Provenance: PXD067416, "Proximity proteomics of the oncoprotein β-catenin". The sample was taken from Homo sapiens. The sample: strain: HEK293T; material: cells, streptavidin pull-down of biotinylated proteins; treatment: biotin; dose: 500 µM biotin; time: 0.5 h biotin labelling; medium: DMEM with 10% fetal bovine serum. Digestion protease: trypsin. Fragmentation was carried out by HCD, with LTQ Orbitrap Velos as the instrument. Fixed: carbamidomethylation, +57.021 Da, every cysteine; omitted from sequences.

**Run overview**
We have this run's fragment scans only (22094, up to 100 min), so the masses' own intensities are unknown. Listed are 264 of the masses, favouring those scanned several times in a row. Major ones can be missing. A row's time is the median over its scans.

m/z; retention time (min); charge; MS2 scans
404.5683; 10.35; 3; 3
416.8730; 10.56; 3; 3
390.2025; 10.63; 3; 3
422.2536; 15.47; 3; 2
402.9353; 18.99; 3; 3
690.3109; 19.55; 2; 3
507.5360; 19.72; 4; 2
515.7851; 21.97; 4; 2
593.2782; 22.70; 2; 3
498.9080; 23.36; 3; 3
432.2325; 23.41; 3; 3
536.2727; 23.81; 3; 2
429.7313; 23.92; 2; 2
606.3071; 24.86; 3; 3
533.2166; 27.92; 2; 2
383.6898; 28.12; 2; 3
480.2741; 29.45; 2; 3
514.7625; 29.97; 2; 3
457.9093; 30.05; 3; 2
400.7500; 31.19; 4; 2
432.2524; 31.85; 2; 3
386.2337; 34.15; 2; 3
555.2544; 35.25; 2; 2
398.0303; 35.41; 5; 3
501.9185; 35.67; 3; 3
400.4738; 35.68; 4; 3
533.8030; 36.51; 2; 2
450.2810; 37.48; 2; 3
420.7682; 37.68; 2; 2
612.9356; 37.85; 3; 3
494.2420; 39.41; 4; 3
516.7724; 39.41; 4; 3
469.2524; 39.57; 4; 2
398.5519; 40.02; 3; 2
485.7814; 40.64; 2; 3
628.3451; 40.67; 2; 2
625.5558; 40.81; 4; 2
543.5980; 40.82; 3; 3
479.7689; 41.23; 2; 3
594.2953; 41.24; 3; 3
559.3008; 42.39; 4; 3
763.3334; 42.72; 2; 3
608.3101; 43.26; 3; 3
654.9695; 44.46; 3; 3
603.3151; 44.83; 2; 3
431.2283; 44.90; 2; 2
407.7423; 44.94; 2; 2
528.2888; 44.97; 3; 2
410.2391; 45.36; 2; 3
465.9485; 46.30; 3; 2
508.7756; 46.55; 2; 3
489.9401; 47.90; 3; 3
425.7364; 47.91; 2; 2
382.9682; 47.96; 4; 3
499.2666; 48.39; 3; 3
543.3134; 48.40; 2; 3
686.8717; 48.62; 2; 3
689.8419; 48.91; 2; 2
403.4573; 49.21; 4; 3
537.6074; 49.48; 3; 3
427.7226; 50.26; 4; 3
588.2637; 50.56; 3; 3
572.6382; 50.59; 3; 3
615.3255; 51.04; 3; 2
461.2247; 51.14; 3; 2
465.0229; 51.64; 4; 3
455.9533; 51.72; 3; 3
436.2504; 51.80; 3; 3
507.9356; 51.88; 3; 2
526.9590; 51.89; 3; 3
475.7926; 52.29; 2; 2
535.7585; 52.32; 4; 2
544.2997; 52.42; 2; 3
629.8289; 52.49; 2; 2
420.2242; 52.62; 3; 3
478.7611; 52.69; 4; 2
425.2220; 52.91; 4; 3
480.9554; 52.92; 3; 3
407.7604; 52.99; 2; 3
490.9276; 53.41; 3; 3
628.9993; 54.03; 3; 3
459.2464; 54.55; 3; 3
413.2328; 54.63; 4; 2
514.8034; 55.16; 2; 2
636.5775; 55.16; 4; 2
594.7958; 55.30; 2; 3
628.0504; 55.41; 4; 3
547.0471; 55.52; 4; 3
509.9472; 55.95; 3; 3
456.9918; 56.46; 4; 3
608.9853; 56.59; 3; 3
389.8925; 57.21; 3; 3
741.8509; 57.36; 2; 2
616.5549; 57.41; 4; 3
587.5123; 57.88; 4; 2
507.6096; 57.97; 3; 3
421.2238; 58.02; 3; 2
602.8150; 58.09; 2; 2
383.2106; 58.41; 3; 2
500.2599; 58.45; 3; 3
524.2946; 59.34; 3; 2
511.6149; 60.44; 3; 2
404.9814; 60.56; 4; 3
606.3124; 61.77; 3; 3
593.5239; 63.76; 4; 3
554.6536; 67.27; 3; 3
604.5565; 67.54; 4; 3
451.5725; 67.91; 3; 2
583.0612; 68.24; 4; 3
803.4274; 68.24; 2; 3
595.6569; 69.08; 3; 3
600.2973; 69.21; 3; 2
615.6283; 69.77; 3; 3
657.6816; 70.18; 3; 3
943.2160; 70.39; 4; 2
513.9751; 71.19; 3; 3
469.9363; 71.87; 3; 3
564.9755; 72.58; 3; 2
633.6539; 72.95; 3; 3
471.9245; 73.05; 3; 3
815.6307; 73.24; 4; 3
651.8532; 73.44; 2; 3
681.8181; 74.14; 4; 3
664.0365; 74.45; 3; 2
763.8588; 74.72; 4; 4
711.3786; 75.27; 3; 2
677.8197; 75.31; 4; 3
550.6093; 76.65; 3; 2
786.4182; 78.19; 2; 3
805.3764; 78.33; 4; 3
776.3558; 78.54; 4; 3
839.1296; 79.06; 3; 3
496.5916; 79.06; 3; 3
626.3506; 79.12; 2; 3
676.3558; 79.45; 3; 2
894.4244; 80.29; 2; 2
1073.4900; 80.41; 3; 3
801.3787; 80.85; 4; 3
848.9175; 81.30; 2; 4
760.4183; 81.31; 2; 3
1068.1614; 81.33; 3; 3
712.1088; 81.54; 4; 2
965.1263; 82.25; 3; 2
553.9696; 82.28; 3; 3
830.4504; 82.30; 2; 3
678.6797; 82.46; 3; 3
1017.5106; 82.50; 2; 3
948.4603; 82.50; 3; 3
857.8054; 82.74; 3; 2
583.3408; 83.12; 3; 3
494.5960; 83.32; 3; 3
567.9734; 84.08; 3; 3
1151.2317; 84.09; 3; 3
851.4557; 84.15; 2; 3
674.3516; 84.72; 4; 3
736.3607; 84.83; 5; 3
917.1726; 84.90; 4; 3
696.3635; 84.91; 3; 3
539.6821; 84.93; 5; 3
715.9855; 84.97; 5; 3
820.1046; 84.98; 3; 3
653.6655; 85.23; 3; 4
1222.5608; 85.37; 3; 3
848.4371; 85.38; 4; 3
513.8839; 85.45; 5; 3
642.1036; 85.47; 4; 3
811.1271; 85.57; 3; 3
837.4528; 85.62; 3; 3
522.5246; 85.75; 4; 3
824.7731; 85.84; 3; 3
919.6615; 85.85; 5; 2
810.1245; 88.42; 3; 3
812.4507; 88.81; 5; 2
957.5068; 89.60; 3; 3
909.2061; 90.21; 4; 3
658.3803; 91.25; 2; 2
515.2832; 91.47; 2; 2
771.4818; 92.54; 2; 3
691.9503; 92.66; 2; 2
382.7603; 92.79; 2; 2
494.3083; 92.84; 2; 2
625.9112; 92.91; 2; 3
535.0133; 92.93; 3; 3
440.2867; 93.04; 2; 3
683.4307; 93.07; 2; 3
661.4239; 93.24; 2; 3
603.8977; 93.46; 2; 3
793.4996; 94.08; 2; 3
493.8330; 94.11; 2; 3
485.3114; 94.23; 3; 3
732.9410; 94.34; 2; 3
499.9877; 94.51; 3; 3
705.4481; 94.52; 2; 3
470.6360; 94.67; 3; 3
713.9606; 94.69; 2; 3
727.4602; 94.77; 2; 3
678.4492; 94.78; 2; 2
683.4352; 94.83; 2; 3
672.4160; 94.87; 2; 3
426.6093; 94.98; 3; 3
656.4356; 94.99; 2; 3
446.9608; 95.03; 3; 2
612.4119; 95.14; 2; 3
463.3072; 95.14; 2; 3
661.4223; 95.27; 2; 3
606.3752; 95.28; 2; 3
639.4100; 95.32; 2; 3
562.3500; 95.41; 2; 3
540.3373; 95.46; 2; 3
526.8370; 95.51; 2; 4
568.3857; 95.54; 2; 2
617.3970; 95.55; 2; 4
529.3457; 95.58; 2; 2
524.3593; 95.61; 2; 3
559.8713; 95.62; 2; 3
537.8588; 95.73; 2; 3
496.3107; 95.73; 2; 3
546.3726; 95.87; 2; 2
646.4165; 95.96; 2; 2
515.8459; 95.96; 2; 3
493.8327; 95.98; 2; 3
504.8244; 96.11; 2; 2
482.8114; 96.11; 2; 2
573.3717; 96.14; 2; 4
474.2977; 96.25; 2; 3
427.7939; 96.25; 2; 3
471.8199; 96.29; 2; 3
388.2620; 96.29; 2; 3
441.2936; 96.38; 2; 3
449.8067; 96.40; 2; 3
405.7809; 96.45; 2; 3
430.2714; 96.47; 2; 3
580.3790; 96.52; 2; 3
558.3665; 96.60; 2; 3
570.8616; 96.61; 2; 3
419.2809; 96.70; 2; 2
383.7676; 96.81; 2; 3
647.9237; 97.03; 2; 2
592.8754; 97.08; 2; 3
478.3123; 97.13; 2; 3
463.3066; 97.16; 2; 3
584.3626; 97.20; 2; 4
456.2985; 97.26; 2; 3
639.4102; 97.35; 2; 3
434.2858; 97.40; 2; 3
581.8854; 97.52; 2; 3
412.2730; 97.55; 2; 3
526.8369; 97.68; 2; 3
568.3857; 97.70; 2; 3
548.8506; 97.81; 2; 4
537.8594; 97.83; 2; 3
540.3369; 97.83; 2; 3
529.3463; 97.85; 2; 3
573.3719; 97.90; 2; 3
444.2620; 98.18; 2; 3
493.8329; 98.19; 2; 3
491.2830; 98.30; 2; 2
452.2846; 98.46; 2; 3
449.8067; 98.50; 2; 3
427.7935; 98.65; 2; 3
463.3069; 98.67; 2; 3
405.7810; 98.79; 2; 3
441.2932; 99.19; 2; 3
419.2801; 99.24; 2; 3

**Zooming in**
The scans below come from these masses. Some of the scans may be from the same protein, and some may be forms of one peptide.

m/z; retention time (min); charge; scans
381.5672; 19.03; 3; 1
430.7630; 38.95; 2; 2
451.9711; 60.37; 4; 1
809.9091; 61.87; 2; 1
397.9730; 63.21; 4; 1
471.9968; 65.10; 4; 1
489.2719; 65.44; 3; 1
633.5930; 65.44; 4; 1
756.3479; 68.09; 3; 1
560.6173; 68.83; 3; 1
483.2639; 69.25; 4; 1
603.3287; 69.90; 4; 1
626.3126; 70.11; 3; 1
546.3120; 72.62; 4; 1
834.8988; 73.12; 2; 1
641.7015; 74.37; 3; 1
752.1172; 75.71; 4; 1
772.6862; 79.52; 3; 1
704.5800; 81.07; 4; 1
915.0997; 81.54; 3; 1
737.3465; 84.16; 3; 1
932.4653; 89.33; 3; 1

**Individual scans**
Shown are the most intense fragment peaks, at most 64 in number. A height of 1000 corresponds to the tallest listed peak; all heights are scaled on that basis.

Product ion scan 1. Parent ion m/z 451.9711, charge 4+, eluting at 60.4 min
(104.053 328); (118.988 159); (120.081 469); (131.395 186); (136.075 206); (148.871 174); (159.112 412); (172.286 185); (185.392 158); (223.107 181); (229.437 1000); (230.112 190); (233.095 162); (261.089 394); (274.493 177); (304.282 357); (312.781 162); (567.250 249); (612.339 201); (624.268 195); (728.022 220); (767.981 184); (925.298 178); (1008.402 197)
Fragment assignments: 567.250 (y(4)), 624.268 (y(5) +G), 261.089 (b(2) +ME), 233.095 (a(2)), 104.053 (imm. M), 136.075 (imm. Y)
Top hit: MEIDKHSLNIGDYNR
Assignment confidence: weak, 60%
Runners-up: something unlisted [weak, 40%]
From: Trinucleotide repeat-containing gene 6A protein (TNRC6A, Q8NDV7), if the peptide is right

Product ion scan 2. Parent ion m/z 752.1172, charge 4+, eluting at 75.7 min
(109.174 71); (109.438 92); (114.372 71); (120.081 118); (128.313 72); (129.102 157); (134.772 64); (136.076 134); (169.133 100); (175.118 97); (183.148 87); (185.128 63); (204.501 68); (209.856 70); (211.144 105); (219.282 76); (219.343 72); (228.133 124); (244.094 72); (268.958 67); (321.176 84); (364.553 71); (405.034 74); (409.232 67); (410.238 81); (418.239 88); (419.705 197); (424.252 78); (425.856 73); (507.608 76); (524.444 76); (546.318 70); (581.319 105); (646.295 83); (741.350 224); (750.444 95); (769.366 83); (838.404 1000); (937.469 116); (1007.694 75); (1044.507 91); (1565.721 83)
Fragment assignments: 175.118 (y(1) +R), 581.319 (y(4) +FMK), 741.350 (y(5) +C), 838.404 (y(6) +P), 419.705 (y(6) 2+), 937.469 (y(7) +V), 410.238 (b(4)), 750.444 (b(7) +LLN), 169.133 (a(2)), 228.133 (NL internal), 424.252 (PVNL internal), 120.081 (imm. F)
Top hit: VPVNLLNSPDCDVKTDDSVVPCFMKR
Assignment confidence: strong, 90%
From: Dual specificity protein kinase TTK (TTK, P33981)

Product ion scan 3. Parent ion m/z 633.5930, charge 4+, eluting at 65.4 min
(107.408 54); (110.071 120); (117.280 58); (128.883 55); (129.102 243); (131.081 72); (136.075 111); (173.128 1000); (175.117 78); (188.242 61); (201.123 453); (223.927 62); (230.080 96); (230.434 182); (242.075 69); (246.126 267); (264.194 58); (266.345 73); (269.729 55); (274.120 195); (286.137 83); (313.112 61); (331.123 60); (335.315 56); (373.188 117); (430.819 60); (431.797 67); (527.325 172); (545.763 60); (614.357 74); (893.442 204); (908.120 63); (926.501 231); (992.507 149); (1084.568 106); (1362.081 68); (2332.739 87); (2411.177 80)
Fragment assignments: 175.117 (y(1) +R), 527.325 (y(5)), 614.357 (y(6) +S), 926.501 (y(9) +PSQ), 1084.568 (y(11) +GT), 201.123 (b(2) +SL), 173.128 (a(2)), 286.137 (LGD internal), 331.123 (GDSA internal), 110.071 (imm. H)
Top hit: SLLGDSAPTLHLNKGTPSQSPVVGR
Assignment confidence: strong, 90%
From: Arf-GAP domain and FG repeat-containing protein 1 (AGFG1, P52594)

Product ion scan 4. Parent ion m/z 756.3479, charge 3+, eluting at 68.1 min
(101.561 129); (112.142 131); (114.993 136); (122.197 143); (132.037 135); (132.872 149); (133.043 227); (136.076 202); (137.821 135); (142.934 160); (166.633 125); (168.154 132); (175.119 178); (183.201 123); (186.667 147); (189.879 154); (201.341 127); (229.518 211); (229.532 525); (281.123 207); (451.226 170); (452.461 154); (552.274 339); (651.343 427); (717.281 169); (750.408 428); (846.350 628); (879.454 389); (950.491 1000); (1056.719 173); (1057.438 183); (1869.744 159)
Fragment assignments: 175.119 (y(1) +R), 451.226 (y(3) +FE), 552.274 (y(4) +T), 651.343 (y(5) +V), 750.408 (y(6) +V), 879.454 (y(7) +E), 950.491 (y(8) +A), 846.350 (b(7)), 1057.438 (b(9) +PN), 133.043 (imm. C(cam)), 136.076 (imm. Y)
Top hit: YINHSCAPNCVAEVVTFER at M+1
Assignment confidence: very strong, 98%
From: Histone-lysine N-methyltransferase 2C (KMT2C, Q8NEZ4)

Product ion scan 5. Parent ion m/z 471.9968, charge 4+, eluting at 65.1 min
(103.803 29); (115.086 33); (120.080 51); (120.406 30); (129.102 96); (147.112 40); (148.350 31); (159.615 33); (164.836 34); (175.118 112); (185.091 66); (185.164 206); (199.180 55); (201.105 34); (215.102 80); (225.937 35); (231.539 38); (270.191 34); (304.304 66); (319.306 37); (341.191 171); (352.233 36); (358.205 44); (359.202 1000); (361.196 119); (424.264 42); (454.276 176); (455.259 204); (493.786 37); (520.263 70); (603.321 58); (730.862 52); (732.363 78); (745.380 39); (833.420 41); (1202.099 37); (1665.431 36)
Fragment assignments: 175.118 (y(1) +R), 361.196 (y(2) +W), 603.321 (y(4) +IE), 732.363 (y(5) +E), 730.862 (y(11) 2+), 185.164 (a(2))
Top hit: LVDPMDRKPTEIEWR
Assignment confidence: strong, 90%
From: Large ribosomal subunit protein uL24m (MRPL24, Q96A35)

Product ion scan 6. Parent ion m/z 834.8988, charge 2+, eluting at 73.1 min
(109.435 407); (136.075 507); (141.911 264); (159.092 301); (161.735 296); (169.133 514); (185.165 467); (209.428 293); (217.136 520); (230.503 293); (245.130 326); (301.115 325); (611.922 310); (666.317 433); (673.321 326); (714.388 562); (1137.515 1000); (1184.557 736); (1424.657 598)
Fragment assignments: 666.317 (y(5)), 1137.515 (y(10)), 1424.657 (y(13) +SSI), 245.130 (b(2) +IM), 217.136 (a(2))
Top hit: IMSSIGEGIDFSQER
Assignment confidence: weak, 60%
Runners-up: something unlisted [weak, 40%]
From: Ankyrin repeat and SAM domain-containing protein 1A (ANKS1A, Q92625), if the peptide is right

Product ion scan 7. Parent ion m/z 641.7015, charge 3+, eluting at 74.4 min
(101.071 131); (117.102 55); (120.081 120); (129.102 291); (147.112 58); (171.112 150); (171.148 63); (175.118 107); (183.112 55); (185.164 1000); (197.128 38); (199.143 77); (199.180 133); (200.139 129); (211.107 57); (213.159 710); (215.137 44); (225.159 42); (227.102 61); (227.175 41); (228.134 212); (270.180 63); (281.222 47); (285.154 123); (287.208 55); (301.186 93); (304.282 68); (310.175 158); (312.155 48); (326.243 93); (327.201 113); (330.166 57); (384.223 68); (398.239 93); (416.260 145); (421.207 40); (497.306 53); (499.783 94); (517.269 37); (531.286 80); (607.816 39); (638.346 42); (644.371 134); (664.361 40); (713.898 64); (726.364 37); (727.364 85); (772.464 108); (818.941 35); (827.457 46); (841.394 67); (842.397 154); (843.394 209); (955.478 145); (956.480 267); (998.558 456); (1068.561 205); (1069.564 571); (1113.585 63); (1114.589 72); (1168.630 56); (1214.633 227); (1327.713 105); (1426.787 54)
Fragment assignments: 175.118 (y(1) +R), 416.260 (y(3) +QI), 531.286 (y(4) +D), 644.371 (y(5) +L), 772.464 (y(6) +K), 998.558 (y(8) +PE), 499.783 (y(8) 2+), 1113.585 (y(9) +D), 1214.633 (y(10) +T), 607.816 (y(10) 2+), 1327.713 (y(11) +I), 664.361 (y(11) 2+), 1426.787 (y(12) +V), 713.898 (y(12) 2+), 827.457 (y(14) 2+ +QV), 171.112 (b(2) +LG), 270.180 (b(3) +V), 398.239 (b(4) +Q), 497.306 (b(5) +V), 818.941 (y(14)-NH3 2+), 285.154 (GVQ internal), 312.155 (ITD-H2O internal), 327.201 (VQV internal), 330.166 (ITD internal), 384.223 (GVQV internal), 101.071 (imm. Q), 1114.589 (y(9) 13C)
Top hit: LGVQVVITDPEKLDQIR
Assignment confidence: very strong, 99%
From: T-complex protein 1 subunit alpha (TCP1, P17987)

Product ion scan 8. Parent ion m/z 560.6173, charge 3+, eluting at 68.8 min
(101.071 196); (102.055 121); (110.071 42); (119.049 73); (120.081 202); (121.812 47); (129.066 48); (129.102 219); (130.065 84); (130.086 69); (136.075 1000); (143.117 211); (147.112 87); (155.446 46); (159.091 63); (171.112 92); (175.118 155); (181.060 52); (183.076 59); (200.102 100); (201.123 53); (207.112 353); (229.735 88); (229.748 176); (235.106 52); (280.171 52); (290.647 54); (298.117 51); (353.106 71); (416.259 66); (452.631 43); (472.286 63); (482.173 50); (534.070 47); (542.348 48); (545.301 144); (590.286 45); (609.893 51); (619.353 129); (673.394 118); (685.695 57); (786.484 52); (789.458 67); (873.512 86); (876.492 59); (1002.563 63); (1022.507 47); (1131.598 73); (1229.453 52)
Fragment assignments: 175.118 (y(1) +R), 416.259 (y(3) +IQ), 545.301 (y(4) +E), 673.394 (y(5) +K), 786.484 (y(6) +L), 873.512 (y(7) +S), 1002.563 (y(8) +E), 1131.598 (y(9) +E), 235.106 (b(2) +YA), 207.112 (a(2)), 200.102 (AQ internal), 201.123 (SL internal), 101.071 (imm. Q), 102.055 (imm. E), 136.075 (imm. Y), 159.091 (imm. W)
Top hit: YAQWEESLKEIQR
Assignment confidence: very strong, 99%
From: Crooked neck-like protein 1 (CRNKL1, Q9BZJ0)

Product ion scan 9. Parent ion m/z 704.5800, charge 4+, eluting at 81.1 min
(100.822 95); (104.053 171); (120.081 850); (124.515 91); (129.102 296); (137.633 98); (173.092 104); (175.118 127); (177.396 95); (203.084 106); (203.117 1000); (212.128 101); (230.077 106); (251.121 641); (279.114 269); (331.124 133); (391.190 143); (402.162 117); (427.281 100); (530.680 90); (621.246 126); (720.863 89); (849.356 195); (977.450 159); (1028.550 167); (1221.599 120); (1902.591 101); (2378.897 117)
Fragment assignments: 175.118 (y(1) +R), 391.190 (y(3) +SE), 621.246 (y(5) +DD), 849.356 (y(7) +LD), 977.450 (y(8) +K), 279.114 (b(2) +FM), 251.121 (a(2)), 173.092 (AT internal), 203.084 (MA internal), 230.077 (ND internal), 331.124 (TND internal), 402.162 (ATND internal), 104.053 (imm. M), 120.081 (imm. F)
Top hit: FMATNDLMTELQKDSIKLDDDSER
Assignment confidence: strong, 90%
From: Cullin-associated NEDD8-dissociated protein 1 (CAND1, Q86VP6)

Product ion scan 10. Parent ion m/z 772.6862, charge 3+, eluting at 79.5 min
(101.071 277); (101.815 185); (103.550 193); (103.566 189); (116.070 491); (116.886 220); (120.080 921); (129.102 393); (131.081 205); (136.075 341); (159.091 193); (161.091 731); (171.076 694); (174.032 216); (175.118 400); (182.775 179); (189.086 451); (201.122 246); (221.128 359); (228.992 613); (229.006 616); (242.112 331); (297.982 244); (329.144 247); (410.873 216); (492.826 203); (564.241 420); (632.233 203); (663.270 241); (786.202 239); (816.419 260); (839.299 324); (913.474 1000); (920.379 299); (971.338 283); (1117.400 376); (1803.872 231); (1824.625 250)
Fragment assignments: 175.118 (y(1) +R), 564.241 (y(4) +EME), 839.299 (y(6) +CD), 1117.400 (y(8) +FM), 189.086 (b(2) +TS), 920.379 (y(15)-NH3 2+), 171.076 (b(2)-H2O), 242.112 (b(3)-H2O), 329.144 (b(4)-H2O), 161.091 (a(2)), 120.080 (imm. F)
Top hit: TSASIILRGANDFMCDEMER
Assignment confidence: strong, 90%
From: T-complex protein 1 subunit alpha (TCP1, P17987)

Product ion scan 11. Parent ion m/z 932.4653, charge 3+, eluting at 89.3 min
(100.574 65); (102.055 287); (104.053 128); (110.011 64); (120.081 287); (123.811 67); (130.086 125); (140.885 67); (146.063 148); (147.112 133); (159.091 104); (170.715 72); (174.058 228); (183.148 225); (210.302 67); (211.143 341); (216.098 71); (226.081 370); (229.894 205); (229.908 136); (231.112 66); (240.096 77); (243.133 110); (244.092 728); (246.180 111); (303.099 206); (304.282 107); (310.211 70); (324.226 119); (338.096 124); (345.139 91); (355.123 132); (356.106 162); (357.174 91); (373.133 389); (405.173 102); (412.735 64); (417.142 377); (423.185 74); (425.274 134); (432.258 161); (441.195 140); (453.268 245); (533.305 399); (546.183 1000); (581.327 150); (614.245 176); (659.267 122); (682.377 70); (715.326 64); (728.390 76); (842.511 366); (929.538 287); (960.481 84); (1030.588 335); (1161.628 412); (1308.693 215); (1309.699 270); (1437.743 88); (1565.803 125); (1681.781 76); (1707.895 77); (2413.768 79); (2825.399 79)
Fragment assignments: 147.112 (y(1) +K), 246.180 (y(2) +V), 432.258 (y(3) +W), 533.305 (y(4) +T), 842.511 (y(7) +PLV), 929.538 (y(8) +S), 1030.588 (y(9) +T), 1161.628 (y(10) +M), 1308.693 (y(11) +F), 1565.803 (y(13) +EQ), 174.058 (b(1) +[Acetyl]-M), 303.099 (b(2) +E), 417.142 (b(3) +N), 546.183 (b(4) +E), 659.267 (b(5) +I), 130.086 (y(1)-NH3), 146.063 (a(1)), 183.148 (PL-CO internal), 211.143 (PL internal), 216.098 (EN-CO internal), 226.081 (EN-H2O internal), 243.133 (EI internal), 244.092 (EN internal), 310.211 (PLV internal), 324.226 (PLL internal), 355.123 (ENE-H2O internal), 357.174 (NEI internal), 373.133 (ENE internal), 405.173 (EQF internal), 425.274 (TPLL internal), 453.268 (PLLE internal), 581.327 (PLLEQ internal), 728.390 (PLLEQF internal), 102.055 (imm. E), 104.053 (imm. M), 120.081 (imm. F), 159.091 (imm. W), 1309.699 (y(11) 13C)
Top hit: [Acetyl]-MENEIFTPLLEQFMTSPLVTWVK
Assignment confidence: strong, 90%
From: Girdin (CCDC88A, Q3V6T2)

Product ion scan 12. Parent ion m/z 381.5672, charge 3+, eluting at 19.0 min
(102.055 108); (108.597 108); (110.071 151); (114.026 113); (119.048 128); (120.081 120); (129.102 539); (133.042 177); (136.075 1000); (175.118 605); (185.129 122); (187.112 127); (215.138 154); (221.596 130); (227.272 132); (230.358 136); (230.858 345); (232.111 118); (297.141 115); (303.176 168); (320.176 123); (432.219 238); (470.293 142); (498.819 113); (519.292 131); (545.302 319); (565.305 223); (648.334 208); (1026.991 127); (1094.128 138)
Fragment assignments: 175.118 (y(1) +R), 303.176 (y(2) +Q), 432.219 (y(3) +E), 545.302 (y(4) +I), 102.055 (imm. E)
Top hit: KLDKLIEQR
Assignment confidence: very strong, 99%
From: RAD50-interacting protein 1 (RINT1, Q6NUQ1)

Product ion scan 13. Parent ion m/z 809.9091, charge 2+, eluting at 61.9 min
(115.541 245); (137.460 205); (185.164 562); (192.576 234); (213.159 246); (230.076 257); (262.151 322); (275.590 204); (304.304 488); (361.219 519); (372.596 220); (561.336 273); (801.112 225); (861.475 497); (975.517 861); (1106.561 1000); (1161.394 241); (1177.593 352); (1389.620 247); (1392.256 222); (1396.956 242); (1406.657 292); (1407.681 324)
Fragment assignments: 262.151 (y(2) +SR), 361.219 (y(3) +V), 561.336 (y(5) +TV), 861.475 (y(8) +SNV), 975.517 (y(9) +N), 1106.561 (y(10) +M), 1177.593 (y(11) +A), 1406.657 (y(13) +DN), 213.159 (b(2) +VL), 185.164 (a(2)), 230.076 (DN internal)
Top hit: VLDNAMNSNVTVVSR
Assignment confidence: very strong, 99%
From: Histone-lysine N-methyltransferase 2C (KMT2C, Q8NEZ4)

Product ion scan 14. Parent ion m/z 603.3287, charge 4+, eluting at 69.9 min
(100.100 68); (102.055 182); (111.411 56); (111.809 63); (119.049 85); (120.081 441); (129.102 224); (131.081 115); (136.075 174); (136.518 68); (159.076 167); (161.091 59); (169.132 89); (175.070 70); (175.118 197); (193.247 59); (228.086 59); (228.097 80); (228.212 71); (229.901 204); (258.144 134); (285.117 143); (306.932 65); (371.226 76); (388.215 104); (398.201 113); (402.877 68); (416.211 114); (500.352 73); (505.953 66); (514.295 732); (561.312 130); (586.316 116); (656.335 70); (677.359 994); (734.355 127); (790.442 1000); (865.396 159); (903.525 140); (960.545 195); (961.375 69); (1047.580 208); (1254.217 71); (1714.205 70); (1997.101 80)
Fragment assignments: 175.118 (y(1) +R), 790.442 (y(6)), 903.525 (y(7) +I), 258.144 (b(3) +GIS), 102.055 (imm. E), 120.081 (imm. F), 136.075 (imm. Y)
Top hit: GISKKLTEETQEYILNLFQR
Assignment confidence: weak, 60%
Runners-up: something unlisted [weak, 40%]
From: Dynein axonemal heavy chain 6 (DNAH6, Q9C0G6), if the peptide is right

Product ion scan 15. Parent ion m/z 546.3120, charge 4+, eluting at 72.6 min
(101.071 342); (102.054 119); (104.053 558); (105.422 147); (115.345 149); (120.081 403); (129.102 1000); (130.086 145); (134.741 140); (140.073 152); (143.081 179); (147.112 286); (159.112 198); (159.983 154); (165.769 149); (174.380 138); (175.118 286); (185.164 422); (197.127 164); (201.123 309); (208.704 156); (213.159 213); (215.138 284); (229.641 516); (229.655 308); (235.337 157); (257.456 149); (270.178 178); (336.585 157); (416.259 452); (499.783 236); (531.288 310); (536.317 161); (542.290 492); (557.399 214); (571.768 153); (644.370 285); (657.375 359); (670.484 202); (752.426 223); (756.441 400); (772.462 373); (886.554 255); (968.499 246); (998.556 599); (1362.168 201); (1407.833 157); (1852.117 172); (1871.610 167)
Against scan 7, the neutral mass is about 259.14 Da heavier. The peaks in common include scan 7's y(1), y(3), y(4), y(5), y(6), y(8) and y(8) 2+. Shifted by that mass: scan 7's b(4) to 657.375 (b(6) here), b(5) to 756.441 (b(7) here).
Fragment assignments: 175.118 (y(1) +R), 416.259 (y(3) +QI), 531.288 (y(4) +D), 644.370 (y(5) +L), 772.462 (y(6) +K), 998.556 (y(8) +PE), 499.783 (y(8) 2+), 657.375 (b(6)), 756.441 (b(7) +V), 270.178 (LGV internal), 101.071 (imm. Q), 102.054 (imm. E), 104.053 (imm. M)
Top hit: MKLGVQVVITDPEKLDQIR
Assignment confidence: strong, 90%
From: T-complex protein 1 subunit alpha (TCP1, P17987)
Looks chimeric with: STGPKAPITDIAIIIK (3+), giving 147.112 (y(1)), 542.290 (b(6)), 557.399 (y(5)), 670.484 (y(6)), 752.426 (b(8)), 886.554 (y(8)), 968.499 (b(10))

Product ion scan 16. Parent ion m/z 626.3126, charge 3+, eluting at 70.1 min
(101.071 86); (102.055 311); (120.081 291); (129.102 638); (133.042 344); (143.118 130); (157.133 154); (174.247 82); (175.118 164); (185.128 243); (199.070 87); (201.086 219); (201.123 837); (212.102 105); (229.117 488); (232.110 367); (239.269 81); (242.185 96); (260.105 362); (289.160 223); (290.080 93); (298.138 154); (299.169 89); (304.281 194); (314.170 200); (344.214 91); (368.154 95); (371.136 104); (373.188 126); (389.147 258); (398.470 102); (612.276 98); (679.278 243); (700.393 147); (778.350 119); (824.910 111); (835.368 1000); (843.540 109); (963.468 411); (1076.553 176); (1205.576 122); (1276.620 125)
Fragment assignments: 175.118 (y(1) +R), 289.160 (y(2) +N), 679.278 (y(5) +TCE), 778.350 (y(6) +V), 835.368 (y(7) +G), 963.468 (y(8) +K), 1076.553 (y(9) +L), 1205.576 (y(10) +E), 1276.620 (y(11) +A), 824.910 (y(14) 2+ +CVL), 229.117 (b(2) +VE), 389.147 (b(3) +C), 371.136 (b(3)-H2O), 201.123 (a(2)), 157.133 (LA-CO internal), 185.128 (LA internal), 201.086 (AE internal), 232.110 (CV-CO internal), 242.185 (LK internal), 260.105 (CV internal), 290.080 (EC internal), 314.170 (LAE internal), 373.188 (CVL internal), 102.055 (imm. E), 133.042 (imm. C(cam))
Top hit: VECVLAELKGVTCENR
Assignment confidence: very strong, 99%
From: Ribosomal biogenesis protein LAS1L (LAS1L, Q9Y4W2)

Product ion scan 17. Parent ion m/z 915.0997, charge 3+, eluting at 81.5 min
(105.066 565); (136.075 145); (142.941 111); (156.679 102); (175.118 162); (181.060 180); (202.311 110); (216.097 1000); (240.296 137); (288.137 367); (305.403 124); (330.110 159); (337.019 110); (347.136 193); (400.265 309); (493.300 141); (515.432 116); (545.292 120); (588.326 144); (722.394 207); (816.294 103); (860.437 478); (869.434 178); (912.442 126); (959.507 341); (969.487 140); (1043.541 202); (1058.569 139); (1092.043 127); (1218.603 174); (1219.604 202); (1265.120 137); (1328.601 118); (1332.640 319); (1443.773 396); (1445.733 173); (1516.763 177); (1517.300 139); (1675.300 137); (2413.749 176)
Fragment assignments: 175.118 (y(1) +R), 400.265 (y(3) +PK), 588.326 (y(5) +GM), 860.437 (y(8) +GSQ), 959.507 (y(9) +V), 1058.569 (y(10) +V), 1218.603 (y(11) +C), 1332.640 (y(12) +N), 1445.733 (y(13) +L), 1516.763 (y(14) +A), 912.442 (y(17) 2+ +SGY), 216.097 (b(2) +SQ), 347.136 (b(3) +M), 330.110 (b(3)-NH3), 136.075 (imm. Y), 1219.604 (y(11) 13C)
Top hit: SQMESMLISGYALNCVVGSQGMPKR
Assignment confidence: strong, 90%
From: T-complex protein 1 subunit alpha (TCP1, P17987)

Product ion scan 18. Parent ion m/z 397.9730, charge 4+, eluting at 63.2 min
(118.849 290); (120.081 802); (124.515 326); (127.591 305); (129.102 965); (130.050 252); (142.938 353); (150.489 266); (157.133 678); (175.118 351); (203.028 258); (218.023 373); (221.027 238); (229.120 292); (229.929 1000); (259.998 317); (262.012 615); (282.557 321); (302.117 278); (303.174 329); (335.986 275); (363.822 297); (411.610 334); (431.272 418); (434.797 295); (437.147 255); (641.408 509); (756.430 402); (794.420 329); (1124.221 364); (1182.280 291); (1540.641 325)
Fragment assignments: 175.118 (y(1) +R), 303.174 (y(2) +Q), 431.272 (y(3) +K), 641.408 (y(5) +PL), 756.430 (y(6) +D), 229.120 (b(2) +ID), 120.081 (imm. F)
Top hit: IDSELFKDPLKQR
Assignment confidence: very strong, 99%
From: Histone-lysine N-methyltransferase 2C (KMT2C, Q8NEZ4)

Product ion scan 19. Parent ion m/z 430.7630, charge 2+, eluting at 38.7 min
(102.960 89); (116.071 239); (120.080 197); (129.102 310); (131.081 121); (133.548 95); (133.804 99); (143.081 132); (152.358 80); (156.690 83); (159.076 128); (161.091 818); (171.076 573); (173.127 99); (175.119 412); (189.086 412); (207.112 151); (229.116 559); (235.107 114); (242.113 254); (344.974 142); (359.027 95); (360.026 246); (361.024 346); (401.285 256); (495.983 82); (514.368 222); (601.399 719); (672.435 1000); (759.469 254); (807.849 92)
Fragment assignments: 175.119 (y(1) +R), 401.285 (y(3) +IL), 514.368 (y(4) +I), 601.399 (y(5) +S), 672.435 (y(6) +A), 759.469 (y(7) +S), 189.086 (b(2) +TS), 171.076 (b(2)-H2O), 242.113 (b(3)-H2O), 161.091 (a(2)), 131.081 (SA-CO internal), 159.076 (SA internal)
Top hit: TSASIILR
Assignment confidence: very strong, 99%
From: T-complex protein 1 subunit alpha (TCP1, P17987)

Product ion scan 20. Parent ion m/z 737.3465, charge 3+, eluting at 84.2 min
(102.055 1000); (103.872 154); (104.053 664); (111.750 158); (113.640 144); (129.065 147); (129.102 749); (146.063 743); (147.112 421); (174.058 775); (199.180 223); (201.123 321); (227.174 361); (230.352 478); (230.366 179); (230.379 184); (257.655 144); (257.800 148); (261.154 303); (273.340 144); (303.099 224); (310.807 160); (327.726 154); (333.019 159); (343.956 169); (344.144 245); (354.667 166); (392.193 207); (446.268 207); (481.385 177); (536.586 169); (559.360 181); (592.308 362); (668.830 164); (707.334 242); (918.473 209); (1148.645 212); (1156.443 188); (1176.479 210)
Fragment assignments: 147.112 (y(1) +K), 261.154 (y(2) +N), 392.193 (y(3) +M), 592.308 (y(5) +SI), 707.334 (y(6) +D), 174.058 (b(1) +[Acetyl]-M), 303.099 (b(2) +E), 1176.479 (b(10)), 129.102 (y(1)-H2O), 146.063 (a(1)), 102.055 (imm. E), 104.053 (imm. M)
Top hit: [Acetyl]-MESEDLSGRELTIDSIMNK
Assignment confidence: strong, 90%
From: Dual specificity protein kinase TTK (TTK, P33981)

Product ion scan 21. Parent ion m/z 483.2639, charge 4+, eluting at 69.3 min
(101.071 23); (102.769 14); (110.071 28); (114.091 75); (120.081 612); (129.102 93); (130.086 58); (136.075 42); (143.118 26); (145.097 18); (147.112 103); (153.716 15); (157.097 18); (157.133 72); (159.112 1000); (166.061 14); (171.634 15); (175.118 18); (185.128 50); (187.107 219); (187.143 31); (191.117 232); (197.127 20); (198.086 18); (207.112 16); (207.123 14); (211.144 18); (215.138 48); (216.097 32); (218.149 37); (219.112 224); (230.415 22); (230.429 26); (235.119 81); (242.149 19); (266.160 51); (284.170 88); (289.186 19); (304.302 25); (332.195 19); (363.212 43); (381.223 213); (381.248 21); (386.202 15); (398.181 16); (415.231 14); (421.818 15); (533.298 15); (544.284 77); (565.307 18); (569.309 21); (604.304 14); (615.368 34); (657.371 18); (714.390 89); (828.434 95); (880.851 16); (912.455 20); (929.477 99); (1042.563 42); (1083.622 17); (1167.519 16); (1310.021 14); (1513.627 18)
Fragment assignments: 147.112 (y(1) +K), 284.170 (y(2) +H), 381.223 (y(3) +P), 191.117 (y(3) 2+), 544.284 (y(4) +Y), 185.128 (b(2) +LA), 242.149 (b(3) +G), 129.102 (y(1)-H2O), 130.086 (y(1)-NH3), 266.160 (y(2)-H2O), 363.212 (y(3)-H2O), 157.133 (a(2)), 386.202 (AADK internal), 398.181 (YPH internal), 110.071 (imm. H), 120.081 (imm. F), 136.075 (imm. Y)
Top hit: LAGLAADKFPHPAPYPHK
Assignment confidence: strong, 90%
From: Fez family zinc finger protein 2 (FEZF2, Q8TBJ5)

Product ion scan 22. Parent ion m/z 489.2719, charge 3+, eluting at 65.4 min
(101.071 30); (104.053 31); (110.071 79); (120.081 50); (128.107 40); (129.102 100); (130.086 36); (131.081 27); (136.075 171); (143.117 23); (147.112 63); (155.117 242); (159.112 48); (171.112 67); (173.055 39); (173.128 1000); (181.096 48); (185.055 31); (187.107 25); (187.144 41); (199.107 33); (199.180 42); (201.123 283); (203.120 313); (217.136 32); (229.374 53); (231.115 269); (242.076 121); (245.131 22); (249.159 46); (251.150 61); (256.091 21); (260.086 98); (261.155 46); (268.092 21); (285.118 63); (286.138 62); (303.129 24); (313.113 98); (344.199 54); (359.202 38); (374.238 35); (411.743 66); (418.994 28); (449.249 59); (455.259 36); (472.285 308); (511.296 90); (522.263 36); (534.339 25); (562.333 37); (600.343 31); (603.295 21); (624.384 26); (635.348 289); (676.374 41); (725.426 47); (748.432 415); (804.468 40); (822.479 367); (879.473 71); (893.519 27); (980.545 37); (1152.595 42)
Fragment assignments: 147.112 (y(1) +K), 261.155 (y(2) +N), 131.081 (y(2) 2+), 374.238 (y(3) +L), 511.296 (y(4) +H), 624.384 (y(5) +L), 725.426 (y(6) +T), 822.479 (y(7) +P), 411.743 (y(7) 2+), 893.519 (y(8) +A), 980.545 (y(9) +S), 1152.595 (y(11) +GD), 201.123 (b(2) +SL), 129.102 (y(1)-H2O), 130.086 (y(1)-NH3), 804.468 (y(7)-H2O), 173.128 (a(2)), 242.076 (GDS-H2O internal), 260.086 (GDS internal), 286.138 (LGD internal), 449.249 (PTLH internal), 562.333 (PTLHL internal), 676.374 (PTLHLN internal), 110.071 (imm. H)
Top hit: SLLGDSAPTLHLNK
Assignment confidence: very strong, 99%
From: Arf-GAP domain and FG repeat-containing protein 1 (AGFG1, P52594)
Looks chimeric with: VMLYPSRI (2+), giving 231.115 (b(2)), 344.199 (b(3)), 472.285 (y(4)), 635.348 (y(5)), 748.432 (y(6)), 879.473 (y(7))

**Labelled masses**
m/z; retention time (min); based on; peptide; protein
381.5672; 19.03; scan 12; KLDKLIEQR; RINT1
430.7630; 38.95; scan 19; TSASIILR; TCP1
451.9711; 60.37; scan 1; MEIDKHSLNIGDYNR (uncertain); TNRC6A, if the peptide is right
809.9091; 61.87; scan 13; VLDNAMNSNVTVVSR; KMT2C
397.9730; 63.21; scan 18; IDSELFKDPLKQR; KMT2C
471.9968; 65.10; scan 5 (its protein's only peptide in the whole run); LVDPMDRKPTEIEWR; MRPL24 (rests on one peptide)
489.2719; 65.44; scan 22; SLLGDSAPTLHLNK; AGFG1
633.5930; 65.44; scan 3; SLLGDSAPTLHLNKGTPSQSPVVGR; AGFG1
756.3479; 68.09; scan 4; YINHSCAPNCVAEVVTFER at M+1; KMT2C
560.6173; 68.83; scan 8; YAQWEESLKEIQR; CRNKL1
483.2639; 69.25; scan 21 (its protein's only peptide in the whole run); LAGLAADKFPHPAPYPHK; FEZF2 (rests on one peptide)
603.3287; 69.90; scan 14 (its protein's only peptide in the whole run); GISKKLTEETQEYILNLFQR (uncertain); DNAH6, if the peptide is right (rests on one peptide)
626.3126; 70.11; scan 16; VECVLAELKGVTCENR; LAS1L
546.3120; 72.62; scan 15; MKLGVQVVITDPEKLDQIR; TCP1
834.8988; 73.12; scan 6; IMSSIGEGIDFSQER (uncertain); ANKS1A, if the peptide is right
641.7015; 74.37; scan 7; LGVQVVITDPEKLDQIR; TCP1
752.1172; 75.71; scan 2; VPVNLLNSPDCDVKTDDSVVPCFMKR; TTK
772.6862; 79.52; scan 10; TSASIILRGANDFMCDEMER; TCP1
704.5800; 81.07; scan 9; FMATNDLMTELQKDSIKLDDDSER; CAND1
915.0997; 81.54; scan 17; SQMESMLISGYALNCVVGSQGMPKR; TCP1
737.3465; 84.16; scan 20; [Acetyl]-MESEDLSGRELTIDSIMNK; TTK
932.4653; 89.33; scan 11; [Acetyl]-MENEIFTPLLEQFMTSPLVTWVK; CCDC88A

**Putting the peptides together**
- Scans 2 and 20: 2 peptides of Dual specificity protein kinase TTK (TTK, P33981). These scans cover residues 1-19 and 274-299 of its 857 residues.
- Scans 3 and 22: 2 peptides of Arf-GAP domain and FG repeat-containing protein 1 (AGFG1, P52594). These scans cover residues 162-186 of its 562 residues.
- Scans 4, 13 and 18: 3 peptides of Histone-lysine N-methyltransferase 2C (KMT2C, Q8NEZ4). These scans cover residues 1731-1743, 2964-2978 and 4846-4864 of its 4911 residues.
- Scans 7, 10, 15, 17 and 19: 5 peptides of T-complex protein 1 subunit alpha (TCP1, P17987). These scans cover residues 204-228, 246-264 and 371-390 of its 556 residues.